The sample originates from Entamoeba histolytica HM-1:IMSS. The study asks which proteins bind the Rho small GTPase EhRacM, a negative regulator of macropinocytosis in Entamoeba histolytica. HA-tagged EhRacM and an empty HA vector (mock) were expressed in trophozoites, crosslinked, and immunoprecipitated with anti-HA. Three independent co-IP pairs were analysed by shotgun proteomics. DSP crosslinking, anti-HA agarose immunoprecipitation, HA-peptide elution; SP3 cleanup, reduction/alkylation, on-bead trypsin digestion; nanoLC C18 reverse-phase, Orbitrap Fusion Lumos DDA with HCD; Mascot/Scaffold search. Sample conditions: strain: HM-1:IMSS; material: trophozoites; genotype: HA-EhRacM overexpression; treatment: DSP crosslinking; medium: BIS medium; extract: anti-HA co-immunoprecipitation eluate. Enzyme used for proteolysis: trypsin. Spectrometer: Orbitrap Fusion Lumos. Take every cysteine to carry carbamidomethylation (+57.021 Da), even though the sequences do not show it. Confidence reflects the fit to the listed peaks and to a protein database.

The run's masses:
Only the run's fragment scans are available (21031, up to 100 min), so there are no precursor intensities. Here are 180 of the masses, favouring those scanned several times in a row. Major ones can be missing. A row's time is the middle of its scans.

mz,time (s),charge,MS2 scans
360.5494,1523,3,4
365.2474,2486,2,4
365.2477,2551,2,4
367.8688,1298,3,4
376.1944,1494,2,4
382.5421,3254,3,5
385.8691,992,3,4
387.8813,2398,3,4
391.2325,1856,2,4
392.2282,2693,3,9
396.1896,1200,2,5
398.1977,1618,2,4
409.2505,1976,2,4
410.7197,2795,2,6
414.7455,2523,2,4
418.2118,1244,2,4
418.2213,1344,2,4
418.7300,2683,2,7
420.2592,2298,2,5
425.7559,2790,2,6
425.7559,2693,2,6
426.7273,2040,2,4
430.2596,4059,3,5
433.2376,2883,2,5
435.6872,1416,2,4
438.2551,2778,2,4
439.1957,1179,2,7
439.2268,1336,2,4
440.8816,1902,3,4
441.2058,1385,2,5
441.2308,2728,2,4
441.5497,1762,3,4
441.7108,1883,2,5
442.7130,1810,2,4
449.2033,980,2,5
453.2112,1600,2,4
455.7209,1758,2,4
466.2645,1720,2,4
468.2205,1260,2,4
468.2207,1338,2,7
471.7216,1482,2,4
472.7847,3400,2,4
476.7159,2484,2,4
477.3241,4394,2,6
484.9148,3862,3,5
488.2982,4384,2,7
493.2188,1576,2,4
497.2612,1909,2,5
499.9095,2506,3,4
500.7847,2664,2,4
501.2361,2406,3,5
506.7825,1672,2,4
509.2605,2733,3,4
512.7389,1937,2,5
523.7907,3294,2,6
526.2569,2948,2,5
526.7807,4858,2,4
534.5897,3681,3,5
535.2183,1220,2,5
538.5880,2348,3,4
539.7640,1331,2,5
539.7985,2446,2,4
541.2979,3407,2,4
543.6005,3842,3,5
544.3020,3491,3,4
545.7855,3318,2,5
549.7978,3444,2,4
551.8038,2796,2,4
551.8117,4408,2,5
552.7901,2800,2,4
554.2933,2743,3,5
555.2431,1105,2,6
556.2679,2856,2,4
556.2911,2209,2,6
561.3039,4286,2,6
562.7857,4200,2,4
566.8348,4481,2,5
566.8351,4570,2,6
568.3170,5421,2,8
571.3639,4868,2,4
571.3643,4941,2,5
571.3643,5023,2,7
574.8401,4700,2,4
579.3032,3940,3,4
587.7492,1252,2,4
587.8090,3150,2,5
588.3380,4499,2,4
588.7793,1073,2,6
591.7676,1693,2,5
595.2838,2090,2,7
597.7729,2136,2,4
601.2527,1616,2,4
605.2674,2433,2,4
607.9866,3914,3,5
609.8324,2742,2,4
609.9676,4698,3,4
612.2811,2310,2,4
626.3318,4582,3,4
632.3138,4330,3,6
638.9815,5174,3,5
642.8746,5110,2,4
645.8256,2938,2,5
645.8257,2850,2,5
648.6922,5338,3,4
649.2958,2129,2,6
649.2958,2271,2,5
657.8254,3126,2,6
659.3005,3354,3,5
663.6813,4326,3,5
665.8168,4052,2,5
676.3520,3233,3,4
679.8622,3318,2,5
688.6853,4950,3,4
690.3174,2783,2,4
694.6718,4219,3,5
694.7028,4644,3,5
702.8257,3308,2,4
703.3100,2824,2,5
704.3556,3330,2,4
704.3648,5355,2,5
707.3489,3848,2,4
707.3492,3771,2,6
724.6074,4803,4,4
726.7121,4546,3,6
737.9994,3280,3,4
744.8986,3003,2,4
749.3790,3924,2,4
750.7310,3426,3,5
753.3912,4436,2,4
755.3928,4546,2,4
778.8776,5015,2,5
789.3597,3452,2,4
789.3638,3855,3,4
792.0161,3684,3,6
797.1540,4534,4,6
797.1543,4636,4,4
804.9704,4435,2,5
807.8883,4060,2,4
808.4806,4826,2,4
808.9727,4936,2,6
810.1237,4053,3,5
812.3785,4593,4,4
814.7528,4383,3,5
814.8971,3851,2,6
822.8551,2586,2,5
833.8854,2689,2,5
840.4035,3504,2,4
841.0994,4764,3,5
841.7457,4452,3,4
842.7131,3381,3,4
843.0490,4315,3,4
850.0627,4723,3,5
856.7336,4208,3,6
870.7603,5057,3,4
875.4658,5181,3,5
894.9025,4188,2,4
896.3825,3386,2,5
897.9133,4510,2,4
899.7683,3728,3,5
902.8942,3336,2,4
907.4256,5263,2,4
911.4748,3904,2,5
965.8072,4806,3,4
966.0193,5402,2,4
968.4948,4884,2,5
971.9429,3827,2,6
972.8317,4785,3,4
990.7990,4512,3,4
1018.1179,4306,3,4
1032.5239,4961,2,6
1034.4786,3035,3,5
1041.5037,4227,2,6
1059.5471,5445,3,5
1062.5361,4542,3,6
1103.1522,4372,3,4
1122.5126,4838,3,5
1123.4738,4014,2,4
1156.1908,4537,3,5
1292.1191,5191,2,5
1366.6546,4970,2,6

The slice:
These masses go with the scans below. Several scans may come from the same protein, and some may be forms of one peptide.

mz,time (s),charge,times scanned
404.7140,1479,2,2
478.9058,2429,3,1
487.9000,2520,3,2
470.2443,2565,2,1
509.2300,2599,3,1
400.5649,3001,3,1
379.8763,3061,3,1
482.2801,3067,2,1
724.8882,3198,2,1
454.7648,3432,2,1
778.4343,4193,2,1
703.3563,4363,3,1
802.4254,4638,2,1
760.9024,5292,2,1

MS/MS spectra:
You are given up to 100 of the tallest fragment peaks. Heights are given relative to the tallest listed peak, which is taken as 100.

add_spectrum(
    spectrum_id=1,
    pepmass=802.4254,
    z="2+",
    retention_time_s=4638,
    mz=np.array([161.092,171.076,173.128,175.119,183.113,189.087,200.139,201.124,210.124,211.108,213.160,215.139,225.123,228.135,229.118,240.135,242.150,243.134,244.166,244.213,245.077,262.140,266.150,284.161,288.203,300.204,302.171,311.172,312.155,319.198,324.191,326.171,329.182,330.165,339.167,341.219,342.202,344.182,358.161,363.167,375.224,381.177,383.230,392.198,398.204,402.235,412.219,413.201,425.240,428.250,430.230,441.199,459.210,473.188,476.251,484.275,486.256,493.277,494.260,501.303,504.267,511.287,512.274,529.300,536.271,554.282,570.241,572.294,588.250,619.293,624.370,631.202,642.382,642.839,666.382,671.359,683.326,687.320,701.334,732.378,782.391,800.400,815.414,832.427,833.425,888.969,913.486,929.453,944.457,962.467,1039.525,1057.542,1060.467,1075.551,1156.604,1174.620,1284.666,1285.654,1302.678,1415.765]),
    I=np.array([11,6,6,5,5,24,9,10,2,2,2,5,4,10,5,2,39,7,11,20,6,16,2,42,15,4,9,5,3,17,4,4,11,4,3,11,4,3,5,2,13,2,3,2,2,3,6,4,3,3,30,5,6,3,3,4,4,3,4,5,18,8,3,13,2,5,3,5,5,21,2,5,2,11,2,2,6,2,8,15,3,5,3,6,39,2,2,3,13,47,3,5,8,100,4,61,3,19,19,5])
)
Annotated peaks: 262.140 y2, 375.224 y3, 504.267 y4, 619.293 y5, 732.378 y6, 833.425 y7, 962.467 y8, 1075.551 y9, 1174.620 y10, 1302.678 y11, 1415.765 y12, 189.087 b2, 302.171 b3, 430.230 b4, 529.300 b5, 642.382 b6, 486.256 y4-H2O, 815.414 y7-H2O, 944.457 y8-H2O, 1057.542 y9-H2O, 1156.604 y10-H2O, 1284.666 y11-H2O, 1285.654 y11-NH3, 642.839 y11-H2O(2+), 171.076 b2-H2O, 284.161 b3-H2O, 412.219 b4-H2O, 413.201 b4-NH3, 511.287 b5-H2O, 512.274 b5-NH3, 624.370 b6-H2O, 161.092 a2, 402.235 a4, 501.303 a5, 173.128 internal SL-CO, 183.113 internal SL-H2O, 200.139 internal QV-CO, 201.124 internal SL, 213.160 internal VL, 215.139 internal TL, 225.123 internal LE-H2O, 228.135 internal QV, 229.118 internal LD, 242.150 internal LQ, 243.134 internal LE, 245.077 internal DE, 311.172 internal SLQ-H2O, 312.155 internal TLD-H2O, 324.191 internal VLE-H2O, 326.171 internal LET-H2O, 329.182 internal SLQ, 330.165 internal TLD, 341.219 internal LQV, 342.202 internal VLE, 344.182 internal LET, 358.161 internal LDE, 428.250 internal SLQV, 459.210 internal ETLD, 473.188 internal DEID
Top candidate: TSLQVLETLDEIDK 0.99

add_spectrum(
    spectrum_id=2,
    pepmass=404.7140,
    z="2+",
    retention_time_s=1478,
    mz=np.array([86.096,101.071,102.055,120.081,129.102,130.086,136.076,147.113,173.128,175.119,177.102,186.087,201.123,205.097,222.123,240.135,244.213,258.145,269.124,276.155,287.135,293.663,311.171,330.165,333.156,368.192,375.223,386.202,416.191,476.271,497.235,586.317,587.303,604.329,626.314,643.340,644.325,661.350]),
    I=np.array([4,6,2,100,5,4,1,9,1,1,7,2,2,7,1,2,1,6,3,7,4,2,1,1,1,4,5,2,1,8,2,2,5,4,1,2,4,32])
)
Annotated peaks: 147.113 y1, 276.155 y2, 375.223 y3, 476.271 y4, 604.329 y5, 661.350 y6, 205.097 b2, 333.156 b3, 129.102 y1-H2O, 130.086 y1-NH3, 258.145 y2-H2O, 586.317 y5-H2O, 587.303 y5-NH3, 293.663 y5-H2O(2+), 643.340 y6-H2O, 644.325 y6-NH3, 416.191 b4-H2O, 177.102 a2, 173.128 internal TV-CO, 186.087 internal GQ, 201.123 internal TV, 269.124 internal GQT-H2O, 287.135 internal GQT, 330.165 internal TVE, 386.202 internal GQTV, 101.071 Imm-Q, 102.055 Imm-E, 120.081 Imm-F
Top candidate: FGQTVEK 0.99

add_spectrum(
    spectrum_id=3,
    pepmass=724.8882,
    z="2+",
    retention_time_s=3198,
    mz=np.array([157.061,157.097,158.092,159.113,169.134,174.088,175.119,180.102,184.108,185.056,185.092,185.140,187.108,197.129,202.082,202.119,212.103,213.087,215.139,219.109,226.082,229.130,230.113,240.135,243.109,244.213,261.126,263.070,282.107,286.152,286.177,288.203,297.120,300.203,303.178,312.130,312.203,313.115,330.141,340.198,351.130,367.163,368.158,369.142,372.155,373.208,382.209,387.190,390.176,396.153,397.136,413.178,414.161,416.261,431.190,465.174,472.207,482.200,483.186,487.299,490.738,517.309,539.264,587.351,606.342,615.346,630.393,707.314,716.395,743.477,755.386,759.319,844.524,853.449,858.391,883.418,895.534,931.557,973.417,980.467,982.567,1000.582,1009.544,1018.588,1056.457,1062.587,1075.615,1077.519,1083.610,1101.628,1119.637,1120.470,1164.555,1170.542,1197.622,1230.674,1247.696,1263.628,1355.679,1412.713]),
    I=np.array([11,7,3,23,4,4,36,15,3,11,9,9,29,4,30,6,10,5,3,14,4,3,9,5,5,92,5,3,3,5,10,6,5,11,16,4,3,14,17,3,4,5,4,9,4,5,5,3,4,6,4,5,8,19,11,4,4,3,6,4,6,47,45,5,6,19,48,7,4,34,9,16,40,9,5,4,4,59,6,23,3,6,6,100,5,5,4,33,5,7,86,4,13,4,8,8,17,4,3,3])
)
Annotated peaks: 175.119 y1, 303.178 y2, 416.261 y3, 517.309 y4, 630.393 y5, 743.477 y6, 844.524 y7, 931.557 y8, 1018.588 y9, 1119.637 y10, 1247.696 y11, 202.082 b2, 330.141 b3, 431.190 b4, 158.092 y1-NH3, 286.152 y2-NH3, 1000.582 y9-H2O, 1101.628 y10-H2O, 1230.674 y11-NH3, 615.346 y11-H2O(2+), 185.056 b2-NH3, 312.130 b3-H2O, 313.115 b3-NH3, 413.178 b4-H2O, 414.161 b4-NH3, 174.088 a2, 197.129 internal TL-H2O, 202.119 internal QT-CO, 212.103 internal QT-H2O, 215.139 internal TL, 230.113 internal QT, 243.109 internal NQ
Top candidate: SNQTSSTLLTLQR 0.99

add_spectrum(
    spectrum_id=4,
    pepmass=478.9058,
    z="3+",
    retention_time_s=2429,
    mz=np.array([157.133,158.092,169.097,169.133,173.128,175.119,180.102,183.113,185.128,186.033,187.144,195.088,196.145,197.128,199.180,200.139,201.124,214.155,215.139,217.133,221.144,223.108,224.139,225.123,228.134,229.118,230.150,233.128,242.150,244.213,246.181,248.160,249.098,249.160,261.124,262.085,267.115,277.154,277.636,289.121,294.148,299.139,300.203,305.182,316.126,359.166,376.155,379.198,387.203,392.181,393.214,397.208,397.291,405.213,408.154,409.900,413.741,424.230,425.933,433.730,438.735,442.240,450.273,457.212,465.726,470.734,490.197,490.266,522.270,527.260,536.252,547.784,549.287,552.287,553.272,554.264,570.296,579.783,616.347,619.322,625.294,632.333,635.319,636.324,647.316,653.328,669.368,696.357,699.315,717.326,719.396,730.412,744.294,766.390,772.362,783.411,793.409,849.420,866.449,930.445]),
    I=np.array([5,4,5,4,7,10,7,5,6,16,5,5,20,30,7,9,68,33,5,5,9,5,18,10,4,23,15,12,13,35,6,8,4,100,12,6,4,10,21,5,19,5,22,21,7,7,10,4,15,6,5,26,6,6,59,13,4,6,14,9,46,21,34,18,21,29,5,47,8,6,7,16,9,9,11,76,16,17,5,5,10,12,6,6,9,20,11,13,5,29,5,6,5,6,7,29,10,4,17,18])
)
Annotated peaks: 248.160 y2, 305.182 y3, 442.240 y4, 570.296 y5, 669.368 y6, 783.411 y7, 930.445 y8, 465.726 y8(2+), 522.270 y9(2+), 579.783 y10(2+), 636.324 y11(2+), 277.154 b2, 392.181 b3, 230.150 y2-H2O, 424.230 y4-H2O, 552.287 y5-H2O, 553.272 y5-NH3, 766.390 y7-NH3, 866.449 y8-CH4SO, 433.730 y8-CH4SO(2+), 457.212 y8-NH3(2+), 490.266 y9-CH4SO(2+), 547.784 y10-CH4SO(2+), 249.160 a2, 376.155 internal DIM(ox), 490.197 internal DIM(ox)N
Top candidate: YIDIM(ox)NVQHGTK 0.99

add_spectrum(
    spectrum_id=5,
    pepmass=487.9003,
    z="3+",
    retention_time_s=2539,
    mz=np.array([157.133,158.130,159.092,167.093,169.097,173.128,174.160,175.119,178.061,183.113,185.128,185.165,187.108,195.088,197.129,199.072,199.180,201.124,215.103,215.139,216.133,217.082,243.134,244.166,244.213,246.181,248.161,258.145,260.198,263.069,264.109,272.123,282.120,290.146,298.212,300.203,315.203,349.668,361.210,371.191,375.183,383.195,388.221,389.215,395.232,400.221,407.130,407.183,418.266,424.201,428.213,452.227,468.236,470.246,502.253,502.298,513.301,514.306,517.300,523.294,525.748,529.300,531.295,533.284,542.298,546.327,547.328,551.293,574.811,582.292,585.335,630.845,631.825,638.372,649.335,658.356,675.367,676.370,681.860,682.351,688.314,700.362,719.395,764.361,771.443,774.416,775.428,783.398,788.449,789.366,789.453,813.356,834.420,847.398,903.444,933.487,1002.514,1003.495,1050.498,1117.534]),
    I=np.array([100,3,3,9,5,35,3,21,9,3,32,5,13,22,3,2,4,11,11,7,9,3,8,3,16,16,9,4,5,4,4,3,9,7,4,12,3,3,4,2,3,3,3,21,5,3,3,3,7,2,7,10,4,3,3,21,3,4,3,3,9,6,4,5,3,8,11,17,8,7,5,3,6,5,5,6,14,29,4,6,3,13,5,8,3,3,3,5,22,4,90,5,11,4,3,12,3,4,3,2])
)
Annotated peaks: 175.119 y1, 290.146 y2, 389.215 y3, 502.298 y4, 649.335 y5, 764.361 y6, 195.088 b2, 282.120 b3, 452.227 b5, 551.293 b6, 349.668 b7(2+), 813.356 b8, 407.183 b8(2+), 585.335 y5-CH4SO, 700.362 y6-CH4SO, 847.398 y7-CH4SO, 1003.495 y9-CH4SO, 264.109 b3-H2O, 533.284 b6-H2O, 167.093 a2
Top candidate: GHSIGVM(ox)DM(ox)LVDR 0.99
Probable second peptide in the scan: VDVSKVDTTGVDVK, charge 3, m/z 487.93; its peaks: 215.103 b2, 246.181 y2, 361.210 y3, 517.300 y5, 529.300 b5, 719.395 y7, 834.420 y8, 933.487 y9, 1002.514 b10

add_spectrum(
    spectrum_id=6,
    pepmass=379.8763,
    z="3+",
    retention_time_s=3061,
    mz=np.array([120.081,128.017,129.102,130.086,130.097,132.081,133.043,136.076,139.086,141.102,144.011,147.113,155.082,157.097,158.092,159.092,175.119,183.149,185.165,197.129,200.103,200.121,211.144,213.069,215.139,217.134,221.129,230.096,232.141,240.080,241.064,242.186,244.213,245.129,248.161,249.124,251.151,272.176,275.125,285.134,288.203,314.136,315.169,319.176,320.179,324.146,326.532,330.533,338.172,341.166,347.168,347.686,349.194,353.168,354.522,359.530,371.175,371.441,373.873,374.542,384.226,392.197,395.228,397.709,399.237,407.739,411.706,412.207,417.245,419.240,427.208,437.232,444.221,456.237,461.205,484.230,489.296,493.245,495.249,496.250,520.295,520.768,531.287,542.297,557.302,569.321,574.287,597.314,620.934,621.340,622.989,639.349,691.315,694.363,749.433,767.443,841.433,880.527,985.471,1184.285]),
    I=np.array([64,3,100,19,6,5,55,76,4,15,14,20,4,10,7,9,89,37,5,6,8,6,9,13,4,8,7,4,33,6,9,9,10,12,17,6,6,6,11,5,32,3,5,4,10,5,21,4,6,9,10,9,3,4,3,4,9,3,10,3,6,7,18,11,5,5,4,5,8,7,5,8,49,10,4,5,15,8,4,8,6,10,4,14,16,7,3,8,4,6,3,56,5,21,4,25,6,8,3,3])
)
Annotated peaks: 147.113 y1, 248.161 y2, 395.228 y3, 542.297 y4, 639.349 y5, 320.179 y5(2+), 767.443 y6, 384.226 y6(2+), 880.527 y7, 489.296 y8(2+), 326.532 y8(3+), 371.175 b3, 129.102 y1-H2O, 130.086 y1-NH3, 621.340 y5-H2O, 749.433 y6-H2O, 240.080 b2-H2O, 353.168 b3-H2O, 133.043 a1, 230.096 a2, 373.873 parent-H2O(3+), 392.197 internal PFF, 493.245 internal PFFT, 520.295 internal KPFF, 120.081 Imm-F
Top candidate: CPIKPFFTK 0.99

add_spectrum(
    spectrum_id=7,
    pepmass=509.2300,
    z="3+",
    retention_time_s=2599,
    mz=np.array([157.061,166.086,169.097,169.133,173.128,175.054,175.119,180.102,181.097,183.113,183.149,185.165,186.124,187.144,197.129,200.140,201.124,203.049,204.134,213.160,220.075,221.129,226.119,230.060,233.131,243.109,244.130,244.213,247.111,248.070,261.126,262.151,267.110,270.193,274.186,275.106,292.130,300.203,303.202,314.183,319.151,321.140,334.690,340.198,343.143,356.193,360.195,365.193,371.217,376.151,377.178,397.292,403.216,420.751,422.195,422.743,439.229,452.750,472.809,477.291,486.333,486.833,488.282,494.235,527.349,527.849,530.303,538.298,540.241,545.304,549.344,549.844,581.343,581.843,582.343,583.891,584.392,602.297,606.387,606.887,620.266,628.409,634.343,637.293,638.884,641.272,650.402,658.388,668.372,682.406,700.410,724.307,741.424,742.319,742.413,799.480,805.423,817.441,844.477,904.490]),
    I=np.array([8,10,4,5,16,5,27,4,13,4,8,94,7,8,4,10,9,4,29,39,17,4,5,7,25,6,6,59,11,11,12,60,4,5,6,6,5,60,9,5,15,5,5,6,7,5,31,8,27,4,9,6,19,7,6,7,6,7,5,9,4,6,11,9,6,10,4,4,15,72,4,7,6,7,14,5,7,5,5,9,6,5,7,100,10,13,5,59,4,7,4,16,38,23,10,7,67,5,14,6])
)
Annotated peaks: 175.119 y1, 262.151 y2, 377.178 y3, 540.241 y4, 637.293 y5, 319.151 y5(2+), 365.193 b3, 494.235 b4, 641.272 b5, 321.140 b5(2+), 742.319 b6, 620.266 y5-NH3, 724.307 b6-H2O, 200.140 a2, 376.151 internal PYD
Top candidate: NLHEM(ox)TFPYDSR 0.99
Probable second peptide in the scan: LVM(ox)LGGGAVGK, charge 2, m/z 509.29; its peaks: 204.134 y2, 213.160 b2, 303.202 y3, 360.195 b3, 488.282 y6, 530.303 b5, 545.304 y7, 658.388 y8, 805.423 y9, 904.490 y10

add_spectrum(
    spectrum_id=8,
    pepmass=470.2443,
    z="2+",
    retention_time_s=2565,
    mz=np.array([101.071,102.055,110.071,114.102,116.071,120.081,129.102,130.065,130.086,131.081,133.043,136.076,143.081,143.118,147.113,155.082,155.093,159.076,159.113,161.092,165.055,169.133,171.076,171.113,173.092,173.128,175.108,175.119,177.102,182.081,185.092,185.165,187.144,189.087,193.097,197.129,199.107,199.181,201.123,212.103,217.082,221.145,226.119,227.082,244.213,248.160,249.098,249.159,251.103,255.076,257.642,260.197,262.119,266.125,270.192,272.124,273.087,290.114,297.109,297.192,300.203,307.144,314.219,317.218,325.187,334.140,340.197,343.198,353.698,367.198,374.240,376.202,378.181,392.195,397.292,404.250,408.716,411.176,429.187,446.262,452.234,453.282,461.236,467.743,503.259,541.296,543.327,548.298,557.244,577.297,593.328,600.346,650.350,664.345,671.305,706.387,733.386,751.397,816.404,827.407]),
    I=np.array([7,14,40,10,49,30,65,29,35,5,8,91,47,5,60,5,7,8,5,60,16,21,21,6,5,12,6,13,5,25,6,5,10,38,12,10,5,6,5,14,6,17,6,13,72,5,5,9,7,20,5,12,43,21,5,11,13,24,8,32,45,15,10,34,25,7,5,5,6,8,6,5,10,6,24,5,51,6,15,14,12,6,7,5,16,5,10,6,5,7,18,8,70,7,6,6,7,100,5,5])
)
Annotated peaks: 147.113 y1, 260.197 y2, 317.218 y3, 446.262 y4, 593.328 y5, 650.350 y6, 751.397 y7, 376.202 y7(2+), 189.087 b2, 129.102 y1-H2O, 130.086 y1-NH3, 733.386 y7-H2O, 367.198 y7-H2O(2+), 171.076 b2-H2O, 272.124 b3-H2O, 161.092 a2, 461.236 parent-H2O(2+), 334.140 internal GFE, 102.055 Imm-E, 120.081 Imm-F
Top candidate: STTGFEGLK 0.99

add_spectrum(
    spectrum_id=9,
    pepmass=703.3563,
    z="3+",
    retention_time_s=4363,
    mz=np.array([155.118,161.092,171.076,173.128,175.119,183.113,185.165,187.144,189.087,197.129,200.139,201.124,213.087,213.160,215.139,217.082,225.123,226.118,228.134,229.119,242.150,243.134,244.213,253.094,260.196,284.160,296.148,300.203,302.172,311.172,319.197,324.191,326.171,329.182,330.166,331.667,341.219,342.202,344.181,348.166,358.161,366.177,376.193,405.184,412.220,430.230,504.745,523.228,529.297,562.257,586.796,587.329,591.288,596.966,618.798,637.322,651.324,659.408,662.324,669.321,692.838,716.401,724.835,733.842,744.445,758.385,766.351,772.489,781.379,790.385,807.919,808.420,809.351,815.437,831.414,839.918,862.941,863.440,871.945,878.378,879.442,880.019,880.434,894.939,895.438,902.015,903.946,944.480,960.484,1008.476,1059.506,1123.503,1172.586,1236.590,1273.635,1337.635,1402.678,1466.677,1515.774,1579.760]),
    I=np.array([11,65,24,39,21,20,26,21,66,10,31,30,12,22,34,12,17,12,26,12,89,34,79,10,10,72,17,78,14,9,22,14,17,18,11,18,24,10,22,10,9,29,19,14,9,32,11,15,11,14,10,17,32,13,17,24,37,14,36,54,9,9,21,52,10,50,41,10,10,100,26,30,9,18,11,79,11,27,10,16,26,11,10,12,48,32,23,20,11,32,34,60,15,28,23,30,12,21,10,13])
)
Compared with scan 1, the neutral mass is about 504.21 Da heavier. Shared peaks include that scan's b2, b3, b4 and b5. Shifted by that mass: scan 1's y2 to 766.351 (y6 here), y3 to 879.442 (y7 here), y4 to 1008.476 (y8 here), y5 to 1123.503 (y9 here), y6 to 1236.590 (y10 here).
Annotated peaks: 175.119 y1, 376.193 y3, 523.228 y4, 651.324 y5, 766.351 y6, 879.442 y7, 1008.476 y8, 504.745 y8(2+), 1123.503 y9, 562.257 y9(2+), 1236.590 y10, 618.798 y10(2+), 1337.635 y11, 669.321 y11(2+), 1466.677 y12, 733.842 y12(2+), 1579.760 y13, 790.385 y13(2+), 839.918 y14(2+), 903.946 y15(2+), 960.484 y16(2+), 189.087 b2, 302.172 b3, 430.230 b4, 529.297 b5, 587.329 y5-CH4SO, 815.437 y7-CH4SO, 944.480 y8-CH4SO, 1059.506 y9-CH4SO, 1172.586 y10-CH4SO, 586.796 y10-CH4SO(2+), 1273.635 y11-CH4SO, 637.322 y11-CH4SO(2+), 1402.678 y12-CH4SO, 724.835 y12-H2O(2+), 1515.774 y13-CH4SO, 758.385 y13-CH4SO(2+), 781.379 y13-H2O(2+), 807.919 y14-CH4SO(2+), 871.945 y15-CH4SO(2+), 894.939 y15-H2O(2+), 895.438 y15-NH3(2+), 171.076 b2-H2O, 284.160 b3-H2O, 412.220 b4-H2O, 161.092 a2, 173.128 internal SL-CO, 183.113 internal SL-H2O, 185.165 internal VL-CO, 187.144 internal TL-CO, 197.129 internal TL-H2O, 200.139 internal QV-CO, 201.124 internal SL, 213.160 internal VL, 215.139 internal TL, 225.123 internal LE-H2O, 228.134 internal QV, 229.119 internal LD, 242.150 internal LQ, 243.134 internal LE, 311.172 internal SLQ-H2O, 324.191 internal VLE-H2O, 326.171 internal LET-H2O, 329.182 internal SLQ, 330.166 internal TLD, 341.219 internal LQV, 342.202 internal VLE, 344.181 internal LET, 358.161 internal LDE, 808.420 y14-CH4SO(2+) isotope
Top candidate: TSLQVLETLDEIDKM(ox)SNR 0.99

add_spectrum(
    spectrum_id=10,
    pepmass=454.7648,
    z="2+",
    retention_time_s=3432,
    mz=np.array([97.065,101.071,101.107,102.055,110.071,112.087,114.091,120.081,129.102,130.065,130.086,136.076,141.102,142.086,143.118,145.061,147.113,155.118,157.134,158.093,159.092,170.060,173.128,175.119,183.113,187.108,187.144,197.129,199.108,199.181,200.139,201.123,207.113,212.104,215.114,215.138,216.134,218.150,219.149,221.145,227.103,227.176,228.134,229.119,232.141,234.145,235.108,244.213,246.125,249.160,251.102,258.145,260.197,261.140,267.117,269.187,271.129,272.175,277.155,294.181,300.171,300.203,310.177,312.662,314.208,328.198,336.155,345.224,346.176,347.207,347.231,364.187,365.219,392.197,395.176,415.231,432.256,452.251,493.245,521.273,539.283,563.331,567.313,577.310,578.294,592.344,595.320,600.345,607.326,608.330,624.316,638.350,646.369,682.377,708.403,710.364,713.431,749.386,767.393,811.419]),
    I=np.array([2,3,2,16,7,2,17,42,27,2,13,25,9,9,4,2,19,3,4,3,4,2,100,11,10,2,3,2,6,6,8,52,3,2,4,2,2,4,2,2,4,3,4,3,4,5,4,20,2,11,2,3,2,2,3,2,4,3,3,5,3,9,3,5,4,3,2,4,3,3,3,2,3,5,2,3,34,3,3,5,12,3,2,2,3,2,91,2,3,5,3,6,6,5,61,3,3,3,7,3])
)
Annotated peaks: 175.119 y1, 232.141 y2, 345.224 y3, 432.256 y4, 595.320 y5, 708.403 y6, 201.123 b2, 314.208 b3, 158.093 y1-NH3, 215.114 y2-NH3, 328.198 y3-NH3, 415.231 y4-NH3, 577.310 y5-H2O, 578.294 y5-NH3, 183.113 b2-H2O, 173.128 a2, 199.181 internal LI-CO, 227.176 internal LI, 249.160 internal IY-CO, 251.102 internal YS, 258.145 internal SLG, 277.155 internal IY, 346.176 internal IYS-H2O, 364.187 internal IYS, 112.087 Imm-R-NH3, 136.076 Imm-Y
Top candidate: SLIYSLGR 0.99

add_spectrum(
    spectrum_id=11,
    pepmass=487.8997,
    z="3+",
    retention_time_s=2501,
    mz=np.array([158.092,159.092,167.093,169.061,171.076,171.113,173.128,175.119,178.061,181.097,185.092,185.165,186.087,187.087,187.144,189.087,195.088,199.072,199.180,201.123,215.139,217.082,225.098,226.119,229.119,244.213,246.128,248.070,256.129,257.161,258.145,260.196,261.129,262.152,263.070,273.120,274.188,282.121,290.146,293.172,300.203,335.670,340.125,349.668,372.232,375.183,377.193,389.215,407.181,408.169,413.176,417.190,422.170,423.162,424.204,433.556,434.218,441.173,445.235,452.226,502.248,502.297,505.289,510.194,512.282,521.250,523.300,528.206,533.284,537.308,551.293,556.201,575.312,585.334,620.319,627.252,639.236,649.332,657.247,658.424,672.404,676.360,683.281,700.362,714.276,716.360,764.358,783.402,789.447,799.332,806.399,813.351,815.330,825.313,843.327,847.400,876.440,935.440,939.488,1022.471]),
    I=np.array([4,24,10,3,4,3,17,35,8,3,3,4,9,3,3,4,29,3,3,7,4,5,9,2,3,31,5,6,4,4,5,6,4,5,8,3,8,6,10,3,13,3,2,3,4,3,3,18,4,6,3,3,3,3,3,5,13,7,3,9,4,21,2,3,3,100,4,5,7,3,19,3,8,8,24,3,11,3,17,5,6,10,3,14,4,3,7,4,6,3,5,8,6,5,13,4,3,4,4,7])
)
The same precursor as scan 5. Recurring here: scan 5's b8, b8(2+), y1, y2, y3, y4, y5 and y6.
Annotated peaks: 175.119 y1, 290.146 y2, 389.215 y3, 502.297 y4, 649.332 y5, 764.358 y6, 195.088 b2, 282.121 b3, 452.226 b5, 551.293 b6, 349.668 b7(2+), 813.351 b8, 407.181 b8(2+), 158.092 y1-NH3, 273.120 y2-NH3, 585.334 y5-CH4SO, 700.362 y6-CH4SO, 847.400 y7-CH4SO, 377.193 b4-H2O, 434.218 b5-H2O, 533.284 b6-H2O, 167.093 a2, 523.300 a6, 258.145 internal SIG
Top candidate: GHSIGVM(ox)DM(ox)LVDR 0.99
Probable second peptide in the scan: TDSHSEWVSCVR, charge 3, m/z 488.22; its peaks: 217.082 b2, 274.188 y2, 441.173 b4, 521.250 y4, 528.206 b5, 620.319 y5, 657.247 b6, 806.399 y6, 843.327 b7, 935.440 y7, 1022.471 y8

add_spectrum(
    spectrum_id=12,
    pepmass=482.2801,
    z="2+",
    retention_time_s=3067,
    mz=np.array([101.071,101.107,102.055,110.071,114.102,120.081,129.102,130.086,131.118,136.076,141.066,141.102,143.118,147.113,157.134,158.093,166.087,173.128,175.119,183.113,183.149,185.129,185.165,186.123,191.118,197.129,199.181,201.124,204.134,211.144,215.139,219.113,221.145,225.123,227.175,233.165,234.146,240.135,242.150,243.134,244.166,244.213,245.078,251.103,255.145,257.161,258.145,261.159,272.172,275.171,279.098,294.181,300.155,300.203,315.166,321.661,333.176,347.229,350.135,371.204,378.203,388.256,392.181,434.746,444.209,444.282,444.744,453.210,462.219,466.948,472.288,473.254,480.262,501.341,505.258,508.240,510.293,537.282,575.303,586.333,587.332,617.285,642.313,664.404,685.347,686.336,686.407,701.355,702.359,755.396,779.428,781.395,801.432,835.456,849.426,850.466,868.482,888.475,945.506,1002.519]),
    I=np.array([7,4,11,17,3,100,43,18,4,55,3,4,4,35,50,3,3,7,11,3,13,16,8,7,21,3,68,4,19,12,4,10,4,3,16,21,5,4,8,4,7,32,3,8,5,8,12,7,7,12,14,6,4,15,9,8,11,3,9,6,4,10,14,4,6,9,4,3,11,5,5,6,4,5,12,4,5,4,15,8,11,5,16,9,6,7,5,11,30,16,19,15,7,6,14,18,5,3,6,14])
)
Annotated peaks: 147.113 y1, 275.171 y2, 388.256 y3, 501.341 y4, 664.404 y5, 779.428 y6, 850.466 y7, 185.129 b2, 300.155 b3, 129.102 y1-H2O, 130.086 y1-NH3, 257.161 y2-H2O, 258.145 y2-NH3, 157.134 a2, 350.135 internal ADY, 392.181 internal DYL, 101.071 Imm-Q, 101.107 Imm-K, 136.076 Imm-Y
Top candidate: LADYLIQK 0.99

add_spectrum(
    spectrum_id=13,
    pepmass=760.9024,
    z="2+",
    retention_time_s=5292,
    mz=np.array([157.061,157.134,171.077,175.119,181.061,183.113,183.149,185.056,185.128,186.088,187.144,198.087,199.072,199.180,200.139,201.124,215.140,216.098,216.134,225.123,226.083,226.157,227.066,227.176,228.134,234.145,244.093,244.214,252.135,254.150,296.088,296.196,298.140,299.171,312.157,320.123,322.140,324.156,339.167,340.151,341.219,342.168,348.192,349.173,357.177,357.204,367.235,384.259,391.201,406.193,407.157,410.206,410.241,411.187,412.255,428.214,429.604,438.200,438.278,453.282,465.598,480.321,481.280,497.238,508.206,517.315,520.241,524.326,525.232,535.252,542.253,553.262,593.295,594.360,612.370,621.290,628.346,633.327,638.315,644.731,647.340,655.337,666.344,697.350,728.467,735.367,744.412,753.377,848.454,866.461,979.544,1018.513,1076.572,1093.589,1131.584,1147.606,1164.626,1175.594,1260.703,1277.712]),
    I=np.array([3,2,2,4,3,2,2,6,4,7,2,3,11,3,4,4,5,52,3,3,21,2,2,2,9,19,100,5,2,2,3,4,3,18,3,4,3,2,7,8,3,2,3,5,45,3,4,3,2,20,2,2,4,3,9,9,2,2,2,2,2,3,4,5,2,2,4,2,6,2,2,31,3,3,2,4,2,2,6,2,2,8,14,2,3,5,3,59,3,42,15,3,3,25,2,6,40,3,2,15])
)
Annotated peaks: 234.145 y2, 349.173 y3, 406.193 y4, 553.262 y5, 666.344 y6, 753.377 y7, 866.461 y8, 979.544 y9, 1093.589 y10, 1164.626 y11, 1277.712 y12, 244.093 b2, 357.177 b3, 428.214 b4, 542.253 b5, 655.337 b6, 216.134 y2-H2O, 535.252 y5-H2O, 735.367 y7-H2O, 848.454 y8-H2O, 1076.572 y10-NH3, 1147.606 y11-NH3, 226.083 b2-H2O, 227.066 b2-NH3, 339.167 b3-H2O, 340.151 b3-NH3, 410.206 b4-H2O, 411.187 b4-NH3, 525.232 b5-NH3, 638.315 b6-NH3, 216.098 a2, 157.134 internal IA-CO, 183.113 internal IS-H2O, 185.128 internal IA, 186.088 internal AN, 199.180 internal LI-CO, 200.139 internal NL-CO, 201.124 internal IS, 227.176 internal LI, 228.134 internal NL, 299.171 internal IAN, 320.123 internal FGD, 341.219 internal NLI, 348.192 internal SLF, 407.157 internal FGDS, 412.255 internal IANL
Top candidate: NEIANLISLFGDSK 0.99

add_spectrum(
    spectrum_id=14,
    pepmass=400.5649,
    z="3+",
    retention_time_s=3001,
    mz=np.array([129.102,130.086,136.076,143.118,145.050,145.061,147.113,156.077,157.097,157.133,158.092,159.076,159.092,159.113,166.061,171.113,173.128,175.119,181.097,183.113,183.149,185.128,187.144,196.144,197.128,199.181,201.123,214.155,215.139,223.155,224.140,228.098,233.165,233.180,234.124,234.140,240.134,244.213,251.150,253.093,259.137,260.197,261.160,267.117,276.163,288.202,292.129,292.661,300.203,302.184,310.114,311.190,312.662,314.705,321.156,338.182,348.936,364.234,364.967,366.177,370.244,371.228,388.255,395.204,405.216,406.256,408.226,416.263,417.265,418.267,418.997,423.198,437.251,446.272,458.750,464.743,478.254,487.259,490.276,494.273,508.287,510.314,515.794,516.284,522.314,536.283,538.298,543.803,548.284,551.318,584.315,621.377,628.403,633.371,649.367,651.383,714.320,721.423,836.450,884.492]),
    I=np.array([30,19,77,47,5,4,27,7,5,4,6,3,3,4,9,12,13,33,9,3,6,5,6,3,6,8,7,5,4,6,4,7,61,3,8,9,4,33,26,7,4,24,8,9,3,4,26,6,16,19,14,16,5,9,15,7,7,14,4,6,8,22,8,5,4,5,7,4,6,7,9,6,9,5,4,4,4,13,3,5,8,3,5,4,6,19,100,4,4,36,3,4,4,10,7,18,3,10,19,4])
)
Annotated peaks: 147.113 y1, 260.197 y2, 388.255 y3, 551.318 y4, 276.163 y4(2+), 721.423 y6, 836.450 y7, 487.259 y8(2+), 543.803 y9(2+), 364.234 b3, 240.134 b4(2+), 536.283 b5, 649.367 b6, 129.102 y1-H2O, 130.086 y1-NH3, 370.244 y3-H2O, 371.228 y3-NH3, 199.181 a2, 508.287 a5, 310.114 internal HN(deam)G, 366.177 internal LHN(deam), 405.216 internal IYQ, 423.198 internal LHN(deam)G, 136.076 Imm-Y
Top candidate: ILHN(deam)GIYQIK 0.99

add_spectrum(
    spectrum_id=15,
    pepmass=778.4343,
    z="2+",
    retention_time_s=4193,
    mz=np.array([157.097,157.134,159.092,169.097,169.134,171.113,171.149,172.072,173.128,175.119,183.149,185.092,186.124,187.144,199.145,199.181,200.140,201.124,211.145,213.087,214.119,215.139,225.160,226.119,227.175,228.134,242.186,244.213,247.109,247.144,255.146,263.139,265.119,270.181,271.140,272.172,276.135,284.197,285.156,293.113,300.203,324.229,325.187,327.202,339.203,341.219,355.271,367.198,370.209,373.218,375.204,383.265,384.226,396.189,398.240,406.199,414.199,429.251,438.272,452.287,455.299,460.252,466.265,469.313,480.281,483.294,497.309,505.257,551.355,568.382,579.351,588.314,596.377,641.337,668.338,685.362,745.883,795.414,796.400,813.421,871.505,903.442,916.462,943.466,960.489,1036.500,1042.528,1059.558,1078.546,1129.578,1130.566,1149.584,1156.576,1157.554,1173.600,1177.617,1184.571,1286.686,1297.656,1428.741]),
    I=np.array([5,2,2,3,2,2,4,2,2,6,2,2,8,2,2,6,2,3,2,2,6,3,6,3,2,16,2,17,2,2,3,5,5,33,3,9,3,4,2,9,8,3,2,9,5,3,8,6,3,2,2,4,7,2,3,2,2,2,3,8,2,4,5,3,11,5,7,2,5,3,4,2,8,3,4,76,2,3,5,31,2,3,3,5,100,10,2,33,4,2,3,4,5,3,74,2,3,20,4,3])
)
Annotated peaks: 175.119 y1, 272.172 y2, 373.218 y3, 460.252 y4, 588.314 y5, 685.362 y6, 813.421 y7, 960.489 y8, 1059.558 y9, 1173.600 y10, 1286.686 y11, 157.097 b2, 270.181 b3, 383.265 b4, 497.309 b5, 596.377 b6, 871.505 b8, 255.146 y2-NH3, 668.338 y6-NH3, 795.414 y7-H2O, 796.400 y7-NH3, 943.466 y8-NH3, 1042.528 y9-NH3, 1156.576 y10-NH3, 480.281 b5-NH3, 579.351 b6-NH3, 242.186 a3, 355.271 a4, 469.313 a5, 568.382 a6, 171.113 internal GI, 186.124 internal NV-CO, 199.181 internal II-CO, 200.140 internal IN-CO, 214.119 internal NV, 226.119 internal QP, 227.175 internal II, 228.134 internal IN, 247.144 internal VF, 276.135 internal FQ, 284.197 internal GII, 327.202 internal INV, 341.219 internal IIN, 375.204 internal VFQ, 398.240 internal GIIN, 414.199 internal PQST
Top candidate: VGIINVFQPQSTPR 0.99
Probable second peptide in the scan: YEIIGNNFVGLCR, charge 2, m/z 777.89; its peaks: 293.113 b2, 406.199 b3, 505.257 y4, 1036.500 y9, 1149.584 y10

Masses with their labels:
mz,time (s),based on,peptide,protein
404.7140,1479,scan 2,FGQTVEK,PRA1 family protein (C4M779)
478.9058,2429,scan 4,YIDIM(ox)NVQHGTK,Ral GTPase-activating protein subunit alpha/beta N-terminal domain-containing protein (C4M7F4)
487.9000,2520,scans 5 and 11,GHSIGVM(ox)DM(ox)LVDR,Ral GTPase-activating protein subunit alpha/beta N-terminal domain-containing protein (C4M7F4)
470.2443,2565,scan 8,STTGFEGLK,Ral GTPase-activating protein subunit alpha/beta N-terminal domain-containing protein (C4M7F4)
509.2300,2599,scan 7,NLHEM(ox)TFPYDSR,Ral GTPase-activating protein subunit alpha/beta N-terminal domain-containing protein (C4M7F4)
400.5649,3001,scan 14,ILHN(deam)GIYQIK,Ral GTPase-activating protein subunit alpha/beta N-terminal domain-containing protein (C4M7F4)
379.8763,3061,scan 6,CPIKPFFTK,PRA1 family protein (C4M779)
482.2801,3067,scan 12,LADYLIQK,Profilin (C4M3K9)
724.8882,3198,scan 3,SNQTSSTLLTLQR,Ral GTPase-activating protein subunit alpha/beta N-terminal domain-containing protein (C4M7F4)
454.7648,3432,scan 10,SLIYSLGR,Ral GTPase-activating protein subunit alpha/beta N-terminal domain-containing protein (C4M7F4)
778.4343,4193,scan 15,VGIINVFQPQSTPR,Ral GTPase-activating protein subunit alpha/beta N-terminal domain-containing protein (C4M7F4)
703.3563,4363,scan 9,TSLQVLETLDEIDKM(ox)SNR,Ral GTPase-activating protein subunit alpha/beta N-terminal domain-containing protein (C4M7F4)
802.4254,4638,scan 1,TSLQVLETLDEIDK,Ral GTPase-activating protein subunit alpha/beta N-terminal domain-containing protein (C4M7F4)
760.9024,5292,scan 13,NEIANLISLFGDSK,Profilin (C4M3K9)

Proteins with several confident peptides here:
- Scans 1, 3, 4, 5, 7, 8, 9, 10, 11, 14 and 15: 10 peptides of Ral GTPase-activating protein subunit alpha/beta N-terminal domain-containing protein (EHI_166480, C4M7F4). These scans cover residues 839-850, 877-894, 924-932, 993-1023, 1037-1048, 1063-1075 and 1108-1121 of its 1150 residues.
- Scans 2 and 6: 2 peptides of PRA1 family protein (EHI_199660, C4M779). These scans cover residues 9-17 and 151-157 of its 193 residues.
- Scans 12 and 13: 2 peptides of Profilin (EHI_109900, C4M3K9). These scans cover residues 41-54 and 120-127 of its 129 residues.